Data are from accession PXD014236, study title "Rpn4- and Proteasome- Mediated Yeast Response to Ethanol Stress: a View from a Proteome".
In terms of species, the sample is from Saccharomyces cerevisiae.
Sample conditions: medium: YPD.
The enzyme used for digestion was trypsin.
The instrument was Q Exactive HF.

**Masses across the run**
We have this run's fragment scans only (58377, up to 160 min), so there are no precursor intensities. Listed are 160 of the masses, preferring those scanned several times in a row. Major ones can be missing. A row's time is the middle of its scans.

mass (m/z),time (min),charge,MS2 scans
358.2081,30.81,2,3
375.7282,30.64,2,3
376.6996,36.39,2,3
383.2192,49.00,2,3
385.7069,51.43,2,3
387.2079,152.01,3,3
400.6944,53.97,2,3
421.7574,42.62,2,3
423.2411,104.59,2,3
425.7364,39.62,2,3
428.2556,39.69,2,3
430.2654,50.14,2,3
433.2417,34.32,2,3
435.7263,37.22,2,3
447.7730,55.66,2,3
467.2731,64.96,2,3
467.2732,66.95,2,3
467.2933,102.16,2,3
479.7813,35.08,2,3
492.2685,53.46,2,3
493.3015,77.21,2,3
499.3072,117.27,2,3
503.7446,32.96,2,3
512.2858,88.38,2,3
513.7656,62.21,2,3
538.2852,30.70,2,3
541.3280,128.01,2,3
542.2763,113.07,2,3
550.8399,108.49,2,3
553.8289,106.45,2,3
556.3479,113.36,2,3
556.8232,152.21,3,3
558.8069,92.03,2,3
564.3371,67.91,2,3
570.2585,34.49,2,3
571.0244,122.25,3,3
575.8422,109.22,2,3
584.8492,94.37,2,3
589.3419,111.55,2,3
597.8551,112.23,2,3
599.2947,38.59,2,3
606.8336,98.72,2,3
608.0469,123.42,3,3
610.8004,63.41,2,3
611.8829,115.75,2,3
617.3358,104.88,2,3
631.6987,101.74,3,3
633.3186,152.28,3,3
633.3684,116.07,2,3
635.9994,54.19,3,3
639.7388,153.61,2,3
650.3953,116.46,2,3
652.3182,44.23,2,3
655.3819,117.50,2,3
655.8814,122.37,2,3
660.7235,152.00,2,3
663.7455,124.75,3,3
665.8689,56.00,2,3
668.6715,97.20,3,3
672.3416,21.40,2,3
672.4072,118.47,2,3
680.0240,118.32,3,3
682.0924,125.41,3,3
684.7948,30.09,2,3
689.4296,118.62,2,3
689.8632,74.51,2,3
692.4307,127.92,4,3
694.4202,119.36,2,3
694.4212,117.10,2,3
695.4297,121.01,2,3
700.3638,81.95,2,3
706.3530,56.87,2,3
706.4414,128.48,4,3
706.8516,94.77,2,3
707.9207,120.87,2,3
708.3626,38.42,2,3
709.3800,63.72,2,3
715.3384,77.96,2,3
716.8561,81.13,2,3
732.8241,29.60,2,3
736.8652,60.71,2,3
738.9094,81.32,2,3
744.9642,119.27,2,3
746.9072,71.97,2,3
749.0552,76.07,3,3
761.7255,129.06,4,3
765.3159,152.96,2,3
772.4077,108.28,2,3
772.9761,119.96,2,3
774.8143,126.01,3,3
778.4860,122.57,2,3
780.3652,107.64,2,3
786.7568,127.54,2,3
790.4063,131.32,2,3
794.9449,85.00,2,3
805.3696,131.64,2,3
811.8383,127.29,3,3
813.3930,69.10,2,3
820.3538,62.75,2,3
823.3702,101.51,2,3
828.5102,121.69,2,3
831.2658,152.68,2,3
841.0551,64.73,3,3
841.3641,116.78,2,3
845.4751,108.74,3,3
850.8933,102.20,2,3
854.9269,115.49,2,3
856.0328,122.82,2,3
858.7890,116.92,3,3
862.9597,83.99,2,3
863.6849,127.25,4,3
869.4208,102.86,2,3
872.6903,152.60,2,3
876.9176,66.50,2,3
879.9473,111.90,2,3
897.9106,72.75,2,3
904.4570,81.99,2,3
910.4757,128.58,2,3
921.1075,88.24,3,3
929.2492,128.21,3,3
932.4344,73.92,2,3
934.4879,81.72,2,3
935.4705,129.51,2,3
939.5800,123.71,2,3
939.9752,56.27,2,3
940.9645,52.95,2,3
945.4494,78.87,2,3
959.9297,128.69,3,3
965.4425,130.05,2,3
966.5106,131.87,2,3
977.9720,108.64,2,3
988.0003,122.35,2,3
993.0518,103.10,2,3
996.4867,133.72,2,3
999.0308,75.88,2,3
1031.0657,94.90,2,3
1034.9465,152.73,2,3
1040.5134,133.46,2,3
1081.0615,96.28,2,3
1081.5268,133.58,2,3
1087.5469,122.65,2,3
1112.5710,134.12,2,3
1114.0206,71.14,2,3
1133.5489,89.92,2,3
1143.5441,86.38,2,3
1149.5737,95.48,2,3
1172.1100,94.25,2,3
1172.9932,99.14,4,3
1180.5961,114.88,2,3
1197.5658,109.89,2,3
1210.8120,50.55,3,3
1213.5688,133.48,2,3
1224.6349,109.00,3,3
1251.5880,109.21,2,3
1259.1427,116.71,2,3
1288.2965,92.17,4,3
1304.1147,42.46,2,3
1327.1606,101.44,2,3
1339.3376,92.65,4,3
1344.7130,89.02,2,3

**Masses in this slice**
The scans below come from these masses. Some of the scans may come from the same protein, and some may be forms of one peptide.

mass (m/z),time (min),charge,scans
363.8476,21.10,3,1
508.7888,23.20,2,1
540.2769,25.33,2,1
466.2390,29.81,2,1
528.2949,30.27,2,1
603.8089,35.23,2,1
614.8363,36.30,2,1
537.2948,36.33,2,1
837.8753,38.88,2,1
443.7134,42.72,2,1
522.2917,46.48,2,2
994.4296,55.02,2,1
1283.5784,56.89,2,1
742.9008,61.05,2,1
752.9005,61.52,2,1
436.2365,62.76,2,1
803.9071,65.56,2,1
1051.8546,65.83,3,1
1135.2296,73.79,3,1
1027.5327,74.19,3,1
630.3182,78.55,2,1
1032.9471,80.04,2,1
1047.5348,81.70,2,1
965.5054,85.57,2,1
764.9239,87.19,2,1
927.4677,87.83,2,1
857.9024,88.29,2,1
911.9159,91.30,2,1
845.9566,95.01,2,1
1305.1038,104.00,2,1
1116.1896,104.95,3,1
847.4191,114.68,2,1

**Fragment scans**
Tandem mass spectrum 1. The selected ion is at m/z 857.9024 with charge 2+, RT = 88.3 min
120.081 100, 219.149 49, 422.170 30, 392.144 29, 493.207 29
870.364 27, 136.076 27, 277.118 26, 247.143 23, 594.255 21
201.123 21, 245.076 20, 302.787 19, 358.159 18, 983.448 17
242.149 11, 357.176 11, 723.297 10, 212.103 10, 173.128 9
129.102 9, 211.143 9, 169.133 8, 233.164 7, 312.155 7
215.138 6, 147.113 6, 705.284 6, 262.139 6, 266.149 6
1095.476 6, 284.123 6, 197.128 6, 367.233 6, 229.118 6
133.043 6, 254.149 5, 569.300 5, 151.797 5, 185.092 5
Fragment matches: imm F (120.081), y1-H2O (129.102), imm C(cam) (133.043), y1 (147.113), DL-CO internal (201.123), a2 (219.149), DL internal (229.118), LQ internal (242.149), ED internal (245.076), b2 (247.143), y2 (262.139), FE internal (277.118), DLQ internal (357.176), EDL internal (358.159), FED internal (392.144), y3 (422.170), y4 (493.207), y5 (594.255), y6-H2O (705.284), y6 (723.297), y7 (870.364), y8 (983.448)
Best match: VFEDLQLFETAC(cam)DK - 0.99
Source protein: Vacuolar protein sorting/targeting protein VPS10 (PEP1, P32319)

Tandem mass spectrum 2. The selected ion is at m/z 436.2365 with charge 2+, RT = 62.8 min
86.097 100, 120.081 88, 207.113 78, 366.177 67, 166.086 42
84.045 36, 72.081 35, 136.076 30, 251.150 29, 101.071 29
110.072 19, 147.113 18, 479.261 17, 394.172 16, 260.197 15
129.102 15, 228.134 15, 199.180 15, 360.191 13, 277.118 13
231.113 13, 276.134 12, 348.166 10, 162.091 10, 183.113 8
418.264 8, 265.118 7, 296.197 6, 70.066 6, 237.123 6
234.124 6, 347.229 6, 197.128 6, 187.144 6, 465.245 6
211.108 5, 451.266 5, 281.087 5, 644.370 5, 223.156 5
Fragment matches: imm V (72.081), imm Q-NH3 (84.045), imm L/I (86.097), imm Q (101.071), imm H (110.072), imm F (120.081), y1 (166.086), a2 (223.156), VQ internal (228.134), b2 (251.150), y2-H2O (276.134), y2-NH3 (277.118), b3-H2O (348.166), b3 (366.177), a4 (451.266), HDLV internal (465.245), b4 (479.261)
Best match: LHDLVQF - 0.90
Source protein: Multifunctional protein URA2 (URA2, P07259)

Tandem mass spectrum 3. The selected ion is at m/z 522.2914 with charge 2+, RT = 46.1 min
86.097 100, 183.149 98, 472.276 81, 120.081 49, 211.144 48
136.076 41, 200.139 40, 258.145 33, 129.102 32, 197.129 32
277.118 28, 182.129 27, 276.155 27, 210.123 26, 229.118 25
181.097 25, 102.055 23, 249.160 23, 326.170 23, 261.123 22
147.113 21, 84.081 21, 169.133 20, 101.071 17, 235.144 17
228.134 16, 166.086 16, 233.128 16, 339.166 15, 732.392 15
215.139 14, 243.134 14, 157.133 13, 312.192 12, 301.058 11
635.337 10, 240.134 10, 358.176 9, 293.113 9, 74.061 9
Fragment matches: imm T (74.061), imm K-NH3 (84.081), imm L/I (86.097), imm E (102.055), y1-H2O (129.102), imm Y (136.076), y1 (147.113), PV-CO internal (169.133), a2 (183.149), PV internal (197.129), b2 (211.144), LT internal (215.139), VE internal (229.118), PY-CO internal (233.128), y2-H2O (258.145), PY internal (261.123), y2 (276.155), b3 (312.192), PVE internal (326.170), PYP internal (358.176), y4 (472.276), y5 (635.337), y6 (732.392)
Best match: PLTPYPVEK - 0.99
Source protein: Multifunctional protein URA2 (URA2, P07259)

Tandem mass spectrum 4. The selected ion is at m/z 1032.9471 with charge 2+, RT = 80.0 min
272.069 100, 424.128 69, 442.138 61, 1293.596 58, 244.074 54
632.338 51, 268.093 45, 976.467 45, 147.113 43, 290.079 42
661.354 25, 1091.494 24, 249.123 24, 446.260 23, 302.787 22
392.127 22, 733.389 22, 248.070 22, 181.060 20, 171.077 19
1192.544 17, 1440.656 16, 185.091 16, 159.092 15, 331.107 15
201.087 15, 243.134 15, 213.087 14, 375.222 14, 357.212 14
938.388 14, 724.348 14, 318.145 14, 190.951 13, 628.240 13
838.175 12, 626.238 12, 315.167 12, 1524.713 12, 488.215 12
Fragment matches: y1 (147.113), imm W (159.092), AE internal (201.087), C(cam)S internal (248.070), TF internal (249.123), b2-H2O (272.069), b2 (290.079), y3-H2O (357.212), y3 (375.222), y4 (446.260), ETWA internal (488.215), y5 (632.338), y6 (733.389), y9 (976.467), y10 (1091.494), y11 (1192.544), y12 (1293.596), y13 (1440.656)
Best match: EC(cam)STFFTTDGGETWAEVK - 0.99
Source protein: Vacuolar protein sorting/targeting protein VPS10 (PEP1, P32319)

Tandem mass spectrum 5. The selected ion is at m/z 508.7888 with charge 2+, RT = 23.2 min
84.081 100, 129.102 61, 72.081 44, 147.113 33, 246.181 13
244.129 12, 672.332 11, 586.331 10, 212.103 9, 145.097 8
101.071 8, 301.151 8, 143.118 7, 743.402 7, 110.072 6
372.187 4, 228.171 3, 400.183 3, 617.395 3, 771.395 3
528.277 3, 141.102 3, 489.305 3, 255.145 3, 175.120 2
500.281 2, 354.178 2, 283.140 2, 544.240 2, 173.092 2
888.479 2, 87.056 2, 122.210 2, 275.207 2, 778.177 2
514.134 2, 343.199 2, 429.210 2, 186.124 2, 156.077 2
Fragment matches: imm V (72.081), imm K-NH3 (84.081), y1-H2O (129.102), y1 (147.113), b2 (186.124), y2-H2O (228.171), GVS internal (244.129), y2 (246.181), b3-H2O (283.140), b3 (301.151), VSGV internal (343.199), b4-H2O (354.178), b4 (372.187), b5 (429.210), y5 (489.305), precursor-NH3 2+ (500.281), b6 (528.277), b8 (672.332), a9 (743.402), b9 (771.395), y10 (888.479)
Best match: KGDAGVSGVVK - 0.99
Source protein: Superoxide dismutase [Cu-Zn] (SOD1, P00445)

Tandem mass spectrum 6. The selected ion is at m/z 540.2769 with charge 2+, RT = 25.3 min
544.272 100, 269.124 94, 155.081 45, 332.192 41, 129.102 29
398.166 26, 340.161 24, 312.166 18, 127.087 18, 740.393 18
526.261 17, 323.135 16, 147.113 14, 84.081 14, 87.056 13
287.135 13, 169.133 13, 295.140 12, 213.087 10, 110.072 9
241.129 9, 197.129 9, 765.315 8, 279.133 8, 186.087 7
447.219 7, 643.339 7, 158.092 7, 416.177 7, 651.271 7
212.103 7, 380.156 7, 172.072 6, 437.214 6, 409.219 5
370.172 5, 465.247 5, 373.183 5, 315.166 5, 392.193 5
Fragment matches: imm K-NH3 (84.081), imm N (87.056), a2 (127.087), y1-H2O (129.102), y1 (147.113), b2 (155.081), NA-CO internal (158.092), PV-CO internal (169.133), GN internal (172.072), NA internal (186.087), PV internal (197.129), PD internal (213.087), a3 (241.129), b3 (269.124), a4 (312.166), y3-NH3 (315.166), b4-NH3 (323.135), y3 (332.192), b4 (340.161), PDGQ internal (398.166), a5 (409.219), b5 (437.214), y4 (447.219), y5-H2O (526.261), y5 (544.272), y6 (643.339), y7 (740.393)
Best match: PGNAPVPDGQK - 0.99
Source protein: Enolase-phosphatase E1 (UTR4, P32626)

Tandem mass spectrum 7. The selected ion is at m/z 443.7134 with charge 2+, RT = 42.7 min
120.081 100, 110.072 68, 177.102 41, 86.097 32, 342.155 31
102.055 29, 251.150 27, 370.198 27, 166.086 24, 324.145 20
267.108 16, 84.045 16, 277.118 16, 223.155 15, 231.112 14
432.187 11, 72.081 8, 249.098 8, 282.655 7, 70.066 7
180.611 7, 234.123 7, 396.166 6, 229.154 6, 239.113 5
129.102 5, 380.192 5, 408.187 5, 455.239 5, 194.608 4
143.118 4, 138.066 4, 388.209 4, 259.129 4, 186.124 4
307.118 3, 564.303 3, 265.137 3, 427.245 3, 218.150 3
Fragment matches: imm E-H2O (84.045), imm L/I (86.097), imm E (102.055), imm H (110.072), imm F (120.081), y1 (166.086), a2 (177.102), HI-CO internal (223.155), HE-CO internal (239.113), HE-H2O internal (249.098), HI internal (251.150), HE internal (267.108), y2-H2O (277.118), b3-H2O (324.145), b3 (342.155), IHE internal (380.192), HIH internal (388.209), a4 (427.245), y3 (432.187), b4 (455.239)
Best match: GFHIHEF - 0.45; or anything else - 0.55
Source protein: Superoxide dismutase [Cu-Zn] (SOD1, P00445), if the peptide is right

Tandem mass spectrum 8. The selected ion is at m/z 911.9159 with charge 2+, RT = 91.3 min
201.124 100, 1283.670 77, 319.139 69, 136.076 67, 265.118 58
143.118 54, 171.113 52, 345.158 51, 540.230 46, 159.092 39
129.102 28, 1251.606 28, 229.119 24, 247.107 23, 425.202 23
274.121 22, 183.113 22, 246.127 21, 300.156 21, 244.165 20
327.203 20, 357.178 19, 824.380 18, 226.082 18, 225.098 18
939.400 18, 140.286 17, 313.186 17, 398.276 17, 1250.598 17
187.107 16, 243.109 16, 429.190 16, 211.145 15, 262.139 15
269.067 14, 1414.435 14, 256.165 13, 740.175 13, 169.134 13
Fragment matches: y1-H2O (129.102), imm Y (136.076), imm W (159.092), a2 (201.124), b2 (229.119), y2 (262.139), b3 (357.178), y3 (425.202), QNW internal (429.190), y4 (540.230), y7 (824.380), y8 (939.400)
Best match: DLQNWLNDNGIDYDK - 0.99
Source protein: Meiotic sister chromatid recombination protein 1 (MSC1, Q03104)

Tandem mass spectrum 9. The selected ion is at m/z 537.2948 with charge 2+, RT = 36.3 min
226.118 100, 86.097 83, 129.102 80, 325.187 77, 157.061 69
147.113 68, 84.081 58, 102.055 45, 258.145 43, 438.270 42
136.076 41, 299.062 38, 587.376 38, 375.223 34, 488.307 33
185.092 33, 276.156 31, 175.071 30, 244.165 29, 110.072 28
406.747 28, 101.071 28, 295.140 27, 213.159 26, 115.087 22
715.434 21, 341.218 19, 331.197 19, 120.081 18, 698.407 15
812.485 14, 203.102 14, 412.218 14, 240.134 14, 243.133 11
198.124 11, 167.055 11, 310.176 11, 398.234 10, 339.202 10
Fragment matches: imm K-NH3 (84.081), imm L/I (86.097), imm Q (101.071), imm E (102.055), y1-H2O (129.102), y1 (147.113), b2-H2O (157.061), b2 (175.071), y2-H2O (258.145), y2 (276.156), PQV internal (325.187), QVL internal (341.218), y3 (375.223), y7-NH3 2+ (398.234), y7 2+ (406.747), SPQV internal (412.218), PQVL internal (438.270), y4 (488.307), y5 (587.376), y6-NH3 (698.407), y6 (715.434), y7 (812.485)
Best match: SSSPQVLVEK - 0.99
Source protein: Multifunctional protein URA2 (URA2, P07259)

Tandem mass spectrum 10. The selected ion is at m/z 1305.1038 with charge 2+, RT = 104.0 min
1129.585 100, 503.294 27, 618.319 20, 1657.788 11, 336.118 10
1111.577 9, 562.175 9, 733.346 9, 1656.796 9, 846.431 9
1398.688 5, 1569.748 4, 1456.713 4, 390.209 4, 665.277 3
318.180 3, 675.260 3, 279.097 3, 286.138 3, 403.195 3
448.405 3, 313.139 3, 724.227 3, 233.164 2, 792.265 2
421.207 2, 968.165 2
Fragment matches: DY internal (279.097), DGL internal (286.138), GLF internal (318.180), YDG internal (336.118), y3 (390.209), y4 (503.294), b5-H2O (562.175), y5 (618.319), b6-H2O (675.260), y6 (733.346), y7 (846.431), y10-H2O (1111.577), y10 (1129.585), y13 (1398.688), y15 (1569.748), y16 (1656.796), y16 isotope (1657.788)
Best match: EDYDGLFISNGPGDPSVLDDLSQR - 0.90
Source protein: Multifunctional protein URA2 (URA2, P07259)

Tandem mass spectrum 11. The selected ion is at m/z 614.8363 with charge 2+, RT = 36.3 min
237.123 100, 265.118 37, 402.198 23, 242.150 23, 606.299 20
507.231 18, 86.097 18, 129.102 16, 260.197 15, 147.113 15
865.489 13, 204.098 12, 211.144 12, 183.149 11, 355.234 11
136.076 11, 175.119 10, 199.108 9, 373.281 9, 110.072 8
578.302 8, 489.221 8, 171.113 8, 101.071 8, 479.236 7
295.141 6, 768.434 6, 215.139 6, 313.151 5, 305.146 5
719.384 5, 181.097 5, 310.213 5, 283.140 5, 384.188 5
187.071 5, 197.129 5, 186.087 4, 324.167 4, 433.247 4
Fragment matches: imm L/I (86.097), imm H (110.072), y1-H2O (129.102), imm Y (136.076), y1 (147.113), NA internal (186.087), VP internal (197.129), a2 (237.123), y2 (260.197), b2 (265.118), PNA internal (283.140), SHV internal (324.167), y8 2+ (433.247), PNASH internal (507.231), PNASHV internal (606.299), y7 (768.434), y8 (865.489)
Best match: TYVPNASHVIK - 0.99
Source protein: Multifunctional protein URA2 (URA2, P07259)

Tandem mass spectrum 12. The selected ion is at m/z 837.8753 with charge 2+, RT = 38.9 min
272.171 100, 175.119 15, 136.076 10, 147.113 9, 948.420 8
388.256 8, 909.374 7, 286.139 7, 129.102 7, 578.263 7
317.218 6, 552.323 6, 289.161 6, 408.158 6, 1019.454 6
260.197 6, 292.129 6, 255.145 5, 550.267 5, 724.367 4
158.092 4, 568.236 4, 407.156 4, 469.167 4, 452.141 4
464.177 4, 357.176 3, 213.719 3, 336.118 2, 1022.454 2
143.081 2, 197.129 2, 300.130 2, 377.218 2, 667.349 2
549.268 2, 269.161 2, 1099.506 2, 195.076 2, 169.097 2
Fragment matches: b2 (143.081), y1-NH3 (158.092), y1 (175.119), y2-NH3 (255.145), y2 (272.171), AVD internal (286.139), NNA internal (300.130), b4 (357.176), b6-NH3 (568.236), y9 (948.420), y10 (1019.454)
Best match: AAVDNNAAGGGEFNDPR - 0.90
Source protein: Coupling of ubiquitin conjugation to ER degradation protein 1 (CUE1, P38428)

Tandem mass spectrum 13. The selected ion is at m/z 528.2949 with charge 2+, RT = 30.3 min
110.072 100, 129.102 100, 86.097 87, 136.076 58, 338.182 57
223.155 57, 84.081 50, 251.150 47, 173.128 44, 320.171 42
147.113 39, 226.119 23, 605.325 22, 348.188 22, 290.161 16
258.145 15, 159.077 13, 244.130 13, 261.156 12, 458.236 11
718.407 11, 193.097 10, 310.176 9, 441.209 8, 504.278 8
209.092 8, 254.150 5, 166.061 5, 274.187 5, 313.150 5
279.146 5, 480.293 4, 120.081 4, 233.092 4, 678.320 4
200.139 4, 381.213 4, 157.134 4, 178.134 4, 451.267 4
Fragment matches: imm K-NH3 (84.081), imm L/I (86.097), imm H (110.072), y1-H2O (129.102), y1 (147.113), TG internal (159.077), a2 (173.128), IH-CO internal (223.155), y2-NH3 (244.130), IH internal (251.150), TGV internal (258.145), y2 (261.156), b3-H2O (320.171), b3 (338.182), y3 (348.188), b4 (451.267), y5 (504.278), y6 (605.325), y7 (718.407)
Best match: SIHITGVSNK - 0.99
Source protein: Multifunctional protein URA2 (URA2, P07259)

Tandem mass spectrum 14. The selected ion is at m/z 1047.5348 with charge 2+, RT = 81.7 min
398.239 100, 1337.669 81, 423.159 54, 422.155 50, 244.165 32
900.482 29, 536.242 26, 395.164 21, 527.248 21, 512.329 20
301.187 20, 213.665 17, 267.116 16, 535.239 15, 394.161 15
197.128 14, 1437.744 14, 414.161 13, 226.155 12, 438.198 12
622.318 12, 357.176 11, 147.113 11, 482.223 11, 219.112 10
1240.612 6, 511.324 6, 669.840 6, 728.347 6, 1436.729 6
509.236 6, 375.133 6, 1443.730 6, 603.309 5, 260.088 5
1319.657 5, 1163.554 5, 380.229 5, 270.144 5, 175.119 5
Fragment matches: y1 (175.119), b3 (260.088), QDL internal (357.176), b5-H2O (414.161), PPQD internal (438.198), b6-H2O (527.248), PPQDLA internal (622.318), y8 (900.482), y11 (1240.612), y12-H2O (1319.657), y12 (1337.669), y13 (1436.729)
Best match: SGDATLIVPPQDLAPETVDR - 0.90
Source protein: Multifunctional protein URA2 (URA2, P07259)

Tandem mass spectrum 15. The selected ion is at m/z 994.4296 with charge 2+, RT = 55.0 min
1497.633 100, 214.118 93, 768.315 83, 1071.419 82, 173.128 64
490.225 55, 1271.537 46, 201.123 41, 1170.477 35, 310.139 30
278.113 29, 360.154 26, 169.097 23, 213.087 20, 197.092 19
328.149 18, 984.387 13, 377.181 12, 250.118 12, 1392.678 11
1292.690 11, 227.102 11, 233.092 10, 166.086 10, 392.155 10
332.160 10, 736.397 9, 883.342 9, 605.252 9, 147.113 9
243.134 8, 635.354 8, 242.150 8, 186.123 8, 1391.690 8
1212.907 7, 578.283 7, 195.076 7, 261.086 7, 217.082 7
Fragment matches: TV-CO internal (173.128), a2 (186.123), b2-NH3 (197.092), TV internal (201.123), b2 (214.118), TD internal (217.082), PE internal (227.102), NY-CO internal (250.118), NY internal (278.113), PET-H2O internal (310.139), PET internal (328.149), b3-NH3 (360.154), b3 (377.181), NYN internal (392.155), y4 (490.225), y5 (605.252), y6 (768.315), y7 (883.342), y8 (984.387), y9 (1071.419), y11 (1271.537), y13 (1497.633)
Best match: VNYNPETVSTDYDEADR - 0.99
Source protein: Multifunctional protein URA2 (URA2, P07259)

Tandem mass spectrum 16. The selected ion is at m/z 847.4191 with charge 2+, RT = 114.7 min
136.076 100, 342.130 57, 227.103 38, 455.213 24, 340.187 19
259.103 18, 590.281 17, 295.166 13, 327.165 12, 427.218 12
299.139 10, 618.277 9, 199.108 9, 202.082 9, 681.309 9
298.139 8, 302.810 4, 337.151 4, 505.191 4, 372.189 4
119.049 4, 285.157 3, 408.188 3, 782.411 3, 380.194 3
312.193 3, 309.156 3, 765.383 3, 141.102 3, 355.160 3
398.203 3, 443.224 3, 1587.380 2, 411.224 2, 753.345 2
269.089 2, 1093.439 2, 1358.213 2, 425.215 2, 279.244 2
Fragment matches: imm Y (136.076), b2 (202.082), b3 (259.103), NGL internal (285.157), y2 (295.166), APE internal (298.139), PEI internal (340.187), PED internal (342.130), b4-NH3 (355.160), b4 (372.189), LAPE internal (411.224), b5-H2O (425.215), b5 (443.224), IPED internal (455.213), PEDLY internal (618.277), PEIPED internal (681.309), b8-NH3 (765.383), b8 (782.411)
Best match: SNGLAPEIPEDLYYL - 0.85; or anything else - 0.15
Source protein: Small ribosomal subunit protein uS15 (RPS13, P05756)

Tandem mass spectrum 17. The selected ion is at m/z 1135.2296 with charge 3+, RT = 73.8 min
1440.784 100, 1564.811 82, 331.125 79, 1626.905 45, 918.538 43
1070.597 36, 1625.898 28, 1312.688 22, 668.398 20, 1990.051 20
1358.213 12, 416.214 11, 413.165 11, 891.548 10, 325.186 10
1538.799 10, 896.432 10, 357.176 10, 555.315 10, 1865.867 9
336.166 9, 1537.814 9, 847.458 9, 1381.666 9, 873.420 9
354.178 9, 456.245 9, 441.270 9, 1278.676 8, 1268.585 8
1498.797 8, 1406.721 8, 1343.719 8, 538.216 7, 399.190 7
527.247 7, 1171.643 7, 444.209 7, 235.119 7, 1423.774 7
Fragment matches: b3 (331.125), NIE internal (357.176), a4 (416.214), b4 (444.209), y9 (1070.597), y10 (1171.643), y12 (1343.719), y25 2+ (1358.213), y26-H2O 2+ (1406.721), y13 (1440.784), y15 (1625.898), y15 isotope (1626.905)
Best match: TDNIEDPN(deam)LSSNITFDGKPTATPSPFRPLEK at M+1 - 0.50; or TDNIEDPNLSSN(deam)ITFDGKPTATPSPFRPLEK at M+1 - 0.40
Source protein: Nucleoporin NUP53 (NUP53, Q03790)

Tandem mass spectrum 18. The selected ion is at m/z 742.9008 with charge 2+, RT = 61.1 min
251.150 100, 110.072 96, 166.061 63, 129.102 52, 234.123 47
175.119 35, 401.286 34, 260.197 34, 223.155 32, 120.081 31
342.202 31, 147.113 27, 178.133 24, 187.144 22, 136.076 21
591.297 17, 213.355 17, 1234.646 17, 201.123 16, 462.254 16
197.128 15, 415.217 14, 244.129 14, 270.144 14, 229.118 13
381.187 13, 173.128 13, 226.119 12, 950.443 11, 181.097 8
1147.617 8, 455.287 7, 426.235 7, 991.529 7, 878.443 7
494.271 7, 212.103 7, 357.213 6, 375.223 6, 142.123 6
Fragment matches: imm H (110.072), y1-H2O (129.102), y1 (147.113), LS-CO internal (173.128), LS internal (201.123), a2 (223.155), SGV-H2O internal (226.119), DL internal (229.118), SGV internal (244.129), b2 (251.150), y2 (260.197), y3-H2O (357.213), y3 (375.223), HSGV internal (381.187), y4 (462.254), b5 (494.271), y5 (591.297), y8 (878.443), y9 (991.529), y11 (1147.617), y12 (1234.646)
Best match: IHSGVLSSIESDLK - 0.99
Source protein: Nucleoporin NUP53 (NUP53, Q03790)

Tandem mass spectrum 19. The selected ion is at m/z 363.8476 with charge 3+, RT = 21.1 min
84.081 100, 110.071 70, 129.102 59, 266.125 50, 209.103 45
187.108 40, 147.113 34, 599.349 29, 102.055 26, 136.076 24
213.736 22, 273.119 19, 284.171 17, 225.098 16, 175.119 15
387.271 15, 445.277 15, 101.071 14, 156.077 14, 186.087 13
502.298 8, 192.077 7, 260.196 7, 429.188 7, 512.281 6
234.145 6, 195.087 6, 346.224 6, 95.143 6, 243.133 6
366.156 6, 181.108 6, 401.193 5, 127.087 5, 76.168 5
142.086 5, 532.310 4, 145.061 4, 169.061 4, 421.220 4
Fragment matches: imm K-NH3 (84.081), imm Q (101.071), imm E (102.055), imm H (110.071), y1-H2O (129.102), imm Y (136.076), y1 (147.113), a2 (181.108), b2 (209.103), y2 (260.196), b3 (266.125), SGQ internal (273.119), a4 (401.193), b4 (429.188), y4 (445.277), y5 (532.310)
Best match: AHGYESGQIK - 0.99
Source protein: Enolase-phosphatase E1 (UTR4, P32626)

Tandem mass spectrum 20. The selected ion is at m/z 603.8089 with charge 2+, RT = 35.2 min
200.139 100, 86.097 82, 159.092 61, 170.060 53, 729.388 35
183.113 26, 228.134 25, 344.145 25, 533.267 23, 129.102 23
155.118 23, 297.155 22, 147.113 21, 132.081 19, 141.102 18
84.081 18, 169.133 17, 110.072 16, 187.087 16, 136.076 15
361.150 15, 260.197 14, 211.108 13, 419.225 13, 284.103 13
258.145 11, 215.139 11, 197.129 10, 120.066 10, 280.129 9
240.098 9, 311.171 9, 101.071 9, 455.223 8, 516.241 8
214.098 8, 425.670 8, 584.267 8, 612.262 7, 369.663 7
Fragment matches: imm K-NH3 (84.081), imm L/I (86.097), imm Q (101.071), y1-H2O (129.102), imm Y (136.076), y1 (147.113), PV-CO internal (169.133), PV internal (197.129), a2 (200.139), b2-NH3 (211.108), b2 (228.134), y2-NH3 (258.145), b3-H2O (297.155), PVN internal (311.171), y4 (419.225), PVNGS internal (455.223), y5-NH3 (516.241), y5 (533.267), y7 (729.388)
Best match: NISYPVNGSQK - 0.99
Source protein: Small ribosomal subunit protein eS6A (RPS6A, P0CX37)

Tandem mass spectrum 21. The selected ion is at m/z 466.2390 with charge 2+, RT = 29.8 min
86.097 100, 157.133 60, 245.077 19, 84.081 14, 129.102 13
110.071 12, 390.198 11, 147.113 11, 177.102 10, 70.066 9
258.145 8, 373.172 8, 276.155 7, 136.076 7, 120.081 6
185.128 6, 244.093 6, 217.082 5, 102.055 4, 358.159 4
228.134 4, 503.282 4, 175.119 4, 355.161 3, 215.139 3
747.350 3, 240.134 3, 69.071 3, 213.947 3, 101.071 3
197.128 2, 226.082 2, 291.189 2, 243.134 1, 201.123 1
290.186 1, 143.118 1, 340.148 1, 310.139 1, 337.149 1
Fragment matches: imm K-NH3 (84.081), imm L/I (86.097), imm E (102.055), y1-H2O (129.102), y1 (147.113), a2 (157.133), b2 (185.128), EI-CO internal (215.139), DE-CO internal (217.082), NE-H2O internal (226.082), IN internal (228.134), EI internal (243.134), NE internal (244.093), DE internal (245.077), y2-H2O (258.145), y2 (276.155), IDE-H2O internal (340.148), IDE internal (358.159), y3-NH3 (373.172), y3 (390.198), y4 (503.282), y6 (747.350)
Best match: AIDEINEK - 0.99
Source protein: Multifunctional protein URA2 (URA2, P07259)

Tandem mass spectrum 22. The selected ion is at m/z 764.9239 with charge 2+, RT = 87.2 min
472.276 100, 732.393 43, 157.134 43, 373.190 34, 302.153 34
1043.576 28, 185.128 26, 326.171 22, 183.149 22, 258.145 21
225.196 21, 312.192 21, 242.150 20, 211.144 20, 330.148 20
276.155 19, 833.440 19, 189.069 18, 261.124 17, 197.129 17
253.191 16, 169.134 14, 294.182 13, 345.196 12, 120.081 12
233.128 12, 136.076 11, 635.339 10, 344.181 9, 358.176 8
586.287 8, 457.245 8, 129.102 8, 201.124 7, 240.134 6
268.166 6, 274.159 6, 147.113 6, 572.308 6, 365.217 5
Relative to scan 3, the neutral mass is about 485.27 Da heavier. Recurring here: scan 3's y1, y2, y4, y5 and y6.
Fragment matches: y1-H2O (129.102), imm Y (136.076), y1 (147.113), a2 (157.134), PV-CO internal (169.134), LP-CO internal (183.149), b2 (185.128), MG internal (189.069), PV internal (197.129), LP internal (211.144), PY-CO internal (233.128), y2-H2O (258.145), PY internal (261.124), GLP internal (268.166), y2 (276.155), PLT-H2O internal (294.182), IMG internal (302.153), PLT internal (312.192), PVE internal (326.171), a4 (345.196), PYP internal (358.176), b4 (373.190), PYPV internal (457.245), y4 (472.276), PLTPY internal (572.308), PYPVE internal (586.287), y5 (635.339), y6 (732.393), y7 (833.440), y9 (1043.576)
Best match: AIMGLPLTPYPVEK - 0.98
Source protein: Multifunctional protein URA2 (URA2, P07259)

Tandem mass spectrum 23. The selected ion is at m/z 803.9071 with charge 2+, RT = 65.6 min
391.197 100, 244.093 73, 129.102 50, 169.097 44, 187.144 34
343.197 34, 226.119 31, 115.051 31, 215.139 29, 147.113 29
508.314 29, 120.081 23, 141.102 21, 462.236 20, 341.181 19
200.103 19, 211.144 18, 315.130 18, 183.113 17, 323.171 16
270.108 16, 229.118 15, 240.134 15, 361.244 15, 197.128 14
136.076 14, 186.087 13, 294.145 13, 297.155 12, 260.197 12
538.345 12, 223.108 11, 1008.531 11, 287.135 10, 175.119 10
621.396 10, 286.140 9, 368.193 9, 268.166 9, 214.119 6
Fragment matches: b2 (115.051), imm F (120.081), y1-H2O (129.102), y1 (147.113), b3 (244.093), y2 (260.197), GEV internal (286.140), y3 (361.244), y4 (508.314), y5 (621.396), y9 (1008.531)
Best match: GGEVAANGDNTLFTIK - 0.98
Source protein: Actin-related protein 2/3 complex subunit 2 (ARC35, P53731)

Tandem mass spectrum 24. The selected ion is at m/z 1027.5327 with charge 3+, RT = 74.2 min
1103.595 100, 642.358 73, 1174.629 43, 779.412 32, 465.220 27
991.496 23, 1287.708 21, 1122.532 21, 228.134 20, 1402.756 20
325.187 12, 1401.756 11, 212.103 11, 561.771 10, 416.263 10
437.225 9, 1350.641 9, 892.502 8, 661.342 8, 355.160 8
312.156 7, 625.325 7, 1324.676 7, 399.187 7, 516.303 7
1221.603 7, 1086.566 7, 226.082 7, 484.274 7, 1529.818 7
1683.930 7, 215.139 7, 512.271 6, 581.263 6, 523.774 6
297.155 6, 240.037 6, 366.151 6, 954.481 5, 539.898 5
Fragment matches: PN internal (212.103), VQ internal (228.134), PNL internal (325.187), PEQ internal (355.160), NGGH internal (366.151), y3 (416.263), a5 (437.225), b5 (465.220), b11 2+ (561.771), y5-NH3 (625.325), y5 (642.358), b7 (661.342), y6 (779.412), y7 (892.502), b10 (991.496), y9-NH3 (1086.566), y9 (1103.595), b11 (1122.532), y10 (1174.629), b12 (1221.603), y11 (1287.708), b13 (1350.641), y12 (1401.756), y12 isotope (1402.756), y13 (1529.818)
Best match: VNGGHPVTTQMVETVQNLAPNLHPEQIR at M+1 - 0.99
Source protein: Coupling of ubiquitin conjugation to ER degradation protein 1 (CUE1, P38428)

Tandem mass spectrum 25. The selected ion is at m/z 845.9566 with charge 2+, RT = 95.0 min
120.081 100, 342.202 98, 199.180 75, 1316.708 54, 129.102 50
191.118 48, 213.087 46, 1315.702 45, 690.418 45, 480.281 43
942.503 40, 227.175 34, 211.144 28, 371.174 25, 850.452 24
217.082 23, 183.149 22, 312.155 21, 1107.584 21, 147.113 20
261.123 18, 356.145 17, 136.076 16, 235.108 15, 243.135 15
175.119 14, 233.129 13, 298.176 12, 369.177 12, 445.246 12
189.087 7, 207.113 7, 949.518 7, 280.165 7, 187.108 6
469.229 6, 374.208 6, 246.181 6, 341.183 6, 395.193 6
Fragment matches: imm F (120.081), y1-H2O (129.102), y1 (147.113), PI-CO internal (183.149), a2 (199.180), SF-CO internal (207.113), PI internal (211.144), b2 (227.175), SF internal (235.108), IE internal (243.135), y2 (246.181), PIS-H2O internal (280.165), PIS internal (298.176), b3 (342.202), C(cam)PI internal (371.174), PISF internal (445.246), y4 (480.281), y6 (690.418), y7 (850.452), y8 (949.518), y10 (1107.584)
Best match: LLDIEGTVC(cam)PISFVK - 0.99
Source protein: Enolase-phosphatase E1 (UTR4, P32626)

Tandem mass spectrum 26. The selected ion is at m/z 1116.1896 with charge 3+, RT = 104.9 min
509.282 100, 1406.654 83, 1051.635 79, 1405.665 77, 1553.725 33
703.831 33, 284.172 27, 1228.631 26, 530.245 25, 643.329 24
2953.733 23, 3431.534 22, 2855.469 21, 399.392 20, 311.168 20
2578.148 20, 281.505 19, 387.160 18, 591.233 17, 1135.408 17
Fragment matches: -
Best match: no confident match

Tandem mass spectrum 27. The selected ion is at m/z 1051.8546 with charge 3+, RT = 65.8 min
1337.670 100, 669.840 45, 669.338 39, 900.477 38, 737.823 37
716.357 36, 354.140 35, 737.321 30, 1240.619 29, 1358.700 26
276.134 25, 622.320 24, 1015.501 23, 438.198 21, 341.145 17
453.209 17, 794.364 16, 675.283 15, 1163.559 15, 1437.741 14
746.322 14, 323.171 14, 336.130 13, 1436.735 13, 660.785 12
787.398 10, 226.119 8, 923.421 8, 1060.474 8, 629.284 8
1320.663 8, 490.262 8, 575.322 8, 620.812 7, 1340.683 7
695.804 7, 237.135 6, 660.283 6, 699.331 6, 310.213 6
Compared with scan 14, the neutral mass is about 1059.49 Da heavier. Shared peaks include that scan's y8, y11, y12 and y13.
Fragment matches: PQ internal (226.119), HV internal (237.135), IVP internal (310.213), PPQ internal (323.171), b3-H2O (336.130), PQD internal (341.145), b3 (354.140), PPQD internal (438.198), b4 (453.209), y4 (490.262), y11 2+ (620.812), PPQDLA internal (622.320), b13 2+ (660.283), y12 2+ (669.338), y12 2+ isotope (669.840), b14 2+ (695.804), y6-NH3 (699.331), y6 (716.357), b15-H2O 2+ (737.321), b15-H2O 2+ isotope (737.823), b15 2+ (746.322), y7 (787.398), y8 (900.477), b9 (923.421), y9 (1015.501), b10 (1060.474), y11 (1240.619), y12 (1337.670), y13 (1436.735), y13 isotope (1437.741)
Best match: SEHVENAGVHSGDATLIVPPQDLAPETVDR - 0.99
Source protein: Multifunctional protein URA2 (URA2, P07259)

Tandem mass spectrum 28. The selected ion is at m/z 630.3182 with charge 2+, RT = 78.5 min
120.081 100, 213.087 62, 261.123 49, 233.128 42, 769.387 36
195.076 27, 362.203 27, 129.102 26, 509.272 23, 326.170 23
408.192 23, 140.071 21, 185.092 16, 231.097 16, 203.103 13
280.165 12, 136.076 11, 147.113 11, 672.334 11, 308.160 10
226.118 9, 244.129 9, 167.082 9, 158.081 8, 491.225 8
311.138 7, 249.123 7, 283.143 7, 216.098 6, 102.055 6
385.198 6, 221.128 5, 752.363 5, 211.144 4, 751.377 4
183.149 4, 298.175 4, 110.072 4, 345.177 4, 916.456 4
Fragment matches: a1 (102.055), imm F (120.081), y1-H2O (129.102), imm Y (136.076), y1 (147.113), a2 (203.103), b2-H2O (213.087), TN internal (216.098), FT-CO internal (221.128), b2 (231.097), PY-CO internal (233.128), y2-NH3 (244.129), FT internal (249.123), PY internal (261.123), YF-CO internal (283.143), YF internal (311.138), b3-H2O (326.170), y3-NH3 (345.177), y3 (362.203), y6 2+ (385.198), FPY internal (408.192), y4 (509.272), y5 (672.334), y6-NH3 (752.363), y6 (769.387), y7 (916.456)
Best match: ETLFPYFTNK - 0.99
Source protein: Enolase-phosphatase E1 (UTR4, P32626)

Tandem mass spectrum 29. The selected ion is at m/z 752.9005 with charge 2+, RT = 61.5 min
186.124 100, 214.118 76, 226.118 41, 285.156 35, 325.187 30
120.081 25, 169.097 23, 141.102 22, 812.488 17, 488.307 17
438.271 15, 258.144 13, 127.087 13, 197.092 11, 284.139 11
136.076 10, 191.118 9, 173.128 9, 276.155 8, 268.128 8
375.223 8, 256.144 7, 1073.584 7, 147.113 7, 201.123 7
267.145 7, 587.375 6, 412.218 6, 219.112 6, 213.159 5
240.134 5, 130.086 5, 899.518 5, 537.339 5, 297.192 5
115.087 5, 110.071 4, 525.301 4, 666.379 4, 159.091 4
Relative to scan 9, this peptide measures about 431.21 Da heavier. The peaks in common include scan 9's y1, y2, y3, y4, y5 and y7.
Fragment matches: imm F (120.081), y1-NH3 (130.086), y1 (147.113), a2 (186.124), AF-CO internal (191.118), b2-NH3 (197.092), VL internal (213.159), b2 (214.118), AF internal (219.112), PQ internal (226.118), y2-H2O (258.144), b3-H2O (267.145), b3-NH3 (268.128), y2 (276.155), b3 (285.156), PQV internal (325.187), y3 (375.223), SPQV internal (412.218), PQVL internal (438.271), y4 (488.307), PQVLV internal (537.339), y5 (587.375), PQVLVE internal (666.379), y7 (812.488), y8 (899.518), y10 (1073.584)
Best match: NVAFSSSPQVLVEK - 0.99
Source protein: Multifunctional protein URA2 (URA2, P07259)

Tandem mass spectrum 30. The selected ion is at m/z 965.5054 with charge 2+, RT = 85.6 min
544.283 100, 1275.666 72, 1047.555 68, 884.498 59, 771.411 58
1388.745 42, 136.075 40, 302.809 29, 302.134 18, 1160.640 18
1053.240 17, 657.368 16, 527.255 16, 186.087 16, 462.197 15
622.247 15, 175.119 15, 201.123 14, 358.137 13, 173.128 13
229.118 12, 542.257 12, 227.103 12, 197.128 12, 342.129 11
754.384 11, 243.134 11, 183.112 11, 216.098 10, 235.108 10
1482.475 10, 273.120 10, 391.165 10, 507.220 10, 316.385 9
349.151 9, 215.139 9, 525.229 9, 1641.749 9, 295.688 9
Fragment matches: imm Y (136.075), y1 (175.119), AN internal (186.087), ID-CO internal (201.123), EI-CO internal (215.139), ID internal (229.118), EI internal (243.134), SAN internal (273.120), NNE internal (358.137), b5-NH3 (525.229), y5-NH3 (527.255), b5 (542.257), y5 (544.283), y6 (657.368), y7-NH3 (754.384), y7 (771.411), y8 (884.498), y9 (1047.555), y10 (1160.640), y11 (1275.666), y12 (1388.745)
Best match: LANNEIDLYINLPSANR - 0.99
Source protein: Multifunctional protein URA2 (URA2, P07259)

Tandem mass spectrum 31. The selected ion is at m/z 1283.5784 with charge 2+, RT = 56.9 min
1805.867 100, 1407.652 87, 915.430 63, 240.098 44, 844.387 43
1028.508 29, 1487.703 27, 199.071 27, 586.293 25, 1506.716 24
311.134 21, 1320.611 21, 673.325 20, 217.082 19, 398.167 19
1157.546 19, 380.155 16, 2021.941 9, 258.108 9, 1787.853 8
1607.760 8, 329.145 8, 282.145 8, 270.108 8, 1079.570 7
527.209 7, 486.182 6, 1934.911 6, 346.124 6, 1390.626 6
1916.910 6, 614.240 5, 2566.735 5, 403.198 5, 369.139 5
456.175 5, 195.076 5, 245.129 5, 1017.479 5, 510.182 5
Fragment matches: SE-H2O internal (199.071), SE internal (217.082), b2-H2O (240.098), b2 (258.108), b3-H2O (311.134), b3 (329.145), ESE internal (346.124), b4-H2O (398.167), b5-H2O (527.209), y5 (586.293), b6-H2O (614.240), y6 (673.325), y8 (844.387), y9 (915.430), y10 (1028.508), y11 (1157.546), y12 (1320.611), y13-NH3 (1390.626), y13 (1407.652), y14 (1506.716), y15 (1607.760), y17-H2O (1787.853), y17 (1805.867), y18-H2O (1916.910), y18 (1934.911), y19 (2021.941)
Best match: EQASESEPTTVSYEIAGNSPNAER - 0.99
Source protein: Superoxide dismutase [Cu-Zn] (SOD1, P00445)

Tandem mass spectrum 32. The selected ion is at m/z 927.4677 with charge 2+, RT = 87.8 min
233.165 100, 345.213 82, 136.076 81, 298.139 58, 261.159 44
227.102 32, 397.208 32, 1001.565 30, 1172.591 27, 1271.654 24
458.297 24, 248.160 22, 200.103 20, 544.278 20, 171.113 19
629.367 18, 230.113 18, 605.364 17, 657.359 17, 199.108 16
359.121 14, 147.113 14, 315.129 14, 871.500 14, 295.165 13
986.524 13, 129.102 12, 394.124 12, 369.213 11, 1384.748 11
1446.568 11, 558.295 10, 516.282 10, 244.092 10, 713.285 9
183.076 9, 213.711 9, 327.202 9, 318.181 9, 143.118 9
Fragment matches: y1-H2O (129.102), imm Y (136.076), AV-CO internal (143.118), y1 (147.113), AV internal (171.113), PT internal (199.108), AQ internal (200.103), PE internal (227.102), a2 (233.165), QD internal (244.092), y2 (248.160), b2 (261.159), PEA internal (298.139), AQD internal (315.129), AVF internal (318.181), y3-H2O (327.202), y3 (345.213), QDD internal (359.121), DDY internal (394.124), PEAV internal (397.208), y4 (458.297), PEAVF internal (544.278), y5 (605.364), PEAVFL internal (657.359), y9 (1001.565)
Best match: FIAQDDYPEAVFLPTK - 0.90
Source protein: Multifunctional protein URA2 (URA2, P07259)

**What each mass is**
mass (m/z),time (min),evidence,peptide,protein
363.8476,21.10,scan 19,AHGYESGQIK,UTR4
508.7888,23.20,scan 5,KGDAGVSGVVK,SOD1
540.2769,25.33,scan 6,PGNAPVPDGQK,UTR4
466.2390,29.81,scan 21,AIDEINEK,URA2
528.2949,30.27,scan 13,SIHITGVSNK,URA2
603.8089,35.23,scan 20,NISYPVNGSQK,RPS6A
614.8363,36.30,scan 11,TYVPNASHVIK,URA2
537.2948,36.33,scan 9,SSSPQVLVEK,URA2
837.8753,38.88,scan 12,AAVDNNAAGGGEFNDPR,CUE1
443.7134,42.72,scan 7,GFHIHEF (only a guess),"SOD1, if the peptide is right"
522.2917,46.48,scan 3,PLTPYPVEK,URA2
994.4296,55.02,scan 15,VNYNPETVSTDYDEADR,URA2
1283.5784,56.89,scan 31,EQASESEPTTVSYEIAGNSPNAER,SOD1
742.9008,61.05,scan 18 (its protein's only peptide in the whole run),IHSGVLSSIESDLK,NUP53 (rests on one peptide)
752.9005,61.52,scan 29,NVAFSSSPQVLVEK,URA2
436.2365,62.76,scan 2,LHDLVQF,URA2
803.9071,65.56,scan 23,GGEVAANGDNTLFTIK,ARC35
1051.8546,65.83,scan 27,SEHVENAGVHSGDATLIVPPQDLAPETVDR,URA2
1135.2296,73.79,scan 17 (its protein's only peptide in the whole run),TDNIEDPN(deam)LSSNITFDGKPTATPSPFRPLEK at M+1 (uncertain),NUP53 (rests on one peptide)
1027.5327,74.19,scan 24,VNGGHPVTTQMVETVQNLAPNLHPEQIR at M+1,CUE1
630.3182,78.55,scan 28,ETLFPYFTNK,UTR4
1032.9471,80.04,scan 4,EC(cam)STFFTTDGGETWAEVK,PEP1
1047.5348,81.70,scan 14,SGDATLIVPPQDLAPETVDR,URA2
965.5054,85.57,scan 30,LANNEIDLYINLPSANR,URA2
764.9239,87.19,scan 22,AIMGLPLTPYPVEK,URA2
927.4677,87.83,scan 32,FIAQDDYPEAVFLPTK,URA2
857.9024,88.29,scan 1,VFEDLQLFETAC(cam)DK,PEP1
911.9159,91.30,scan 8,DLQNWLNDNGIDYDK,MSC1
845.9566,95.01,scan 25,LLDIEGTVC(cam)PISFVK,UTR4
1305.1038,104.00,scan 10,EDYDGLFISNGPGDPSVLDDLSQR,URA2
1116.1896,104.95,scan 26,unknown,-
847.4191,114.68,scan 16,SNGLAPEIPEDLYYL,RPS13

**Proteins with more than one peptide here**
- Scans 1 and 4: 2 peptides of Vacuolar protein sorting/targeting protein VPS10 (PEP1, P32319). These scans cover residues 636-649 and 1139-1156 of its 1579 residues.
- Scans 2, 3, 9, 10, 11, 13, 14, 15, 21, 22, 27, 29, 30 and 32: 14 peptides of Multifunctional protein URA2 (URA2, P07259). These scans cover residues 263-286, 564-571, 622-635, 886-892, 1019-1035, 1199-1228, 1288-1301, 1430-1446, 1515-1525, 1651-1660 and 1686-1701 of its 2214 residues.
- Scans 5 and 31: 2 peptides of Superoxide dismutase [Cu-Zn] (SOD1, P00445). These scans cover residues 9-19 and 21-44 of its 154 residues. Scan 7 may belong here too.
- Scans 6, 19, 25 and 28: 4 peptides of Enolase-phosphatase E1 (UTR4, P32626). These scans cover residues 9-33, 88-97 and 207-217 of its 227 residues.
- Scans 12 and 24: 2 peptides of Coupling of ubiquitin conjugation to ER degradation protein 1 (CUE1, P38428). These scans cover residues 59-86 and 125-141 of its 203 residues.
- Scans 17 and 18: 2 peptides of Nucleoporin NUP53 (NUP53, Q03790). These scans cover residues 183-213 and 436-449 of its 475 residues.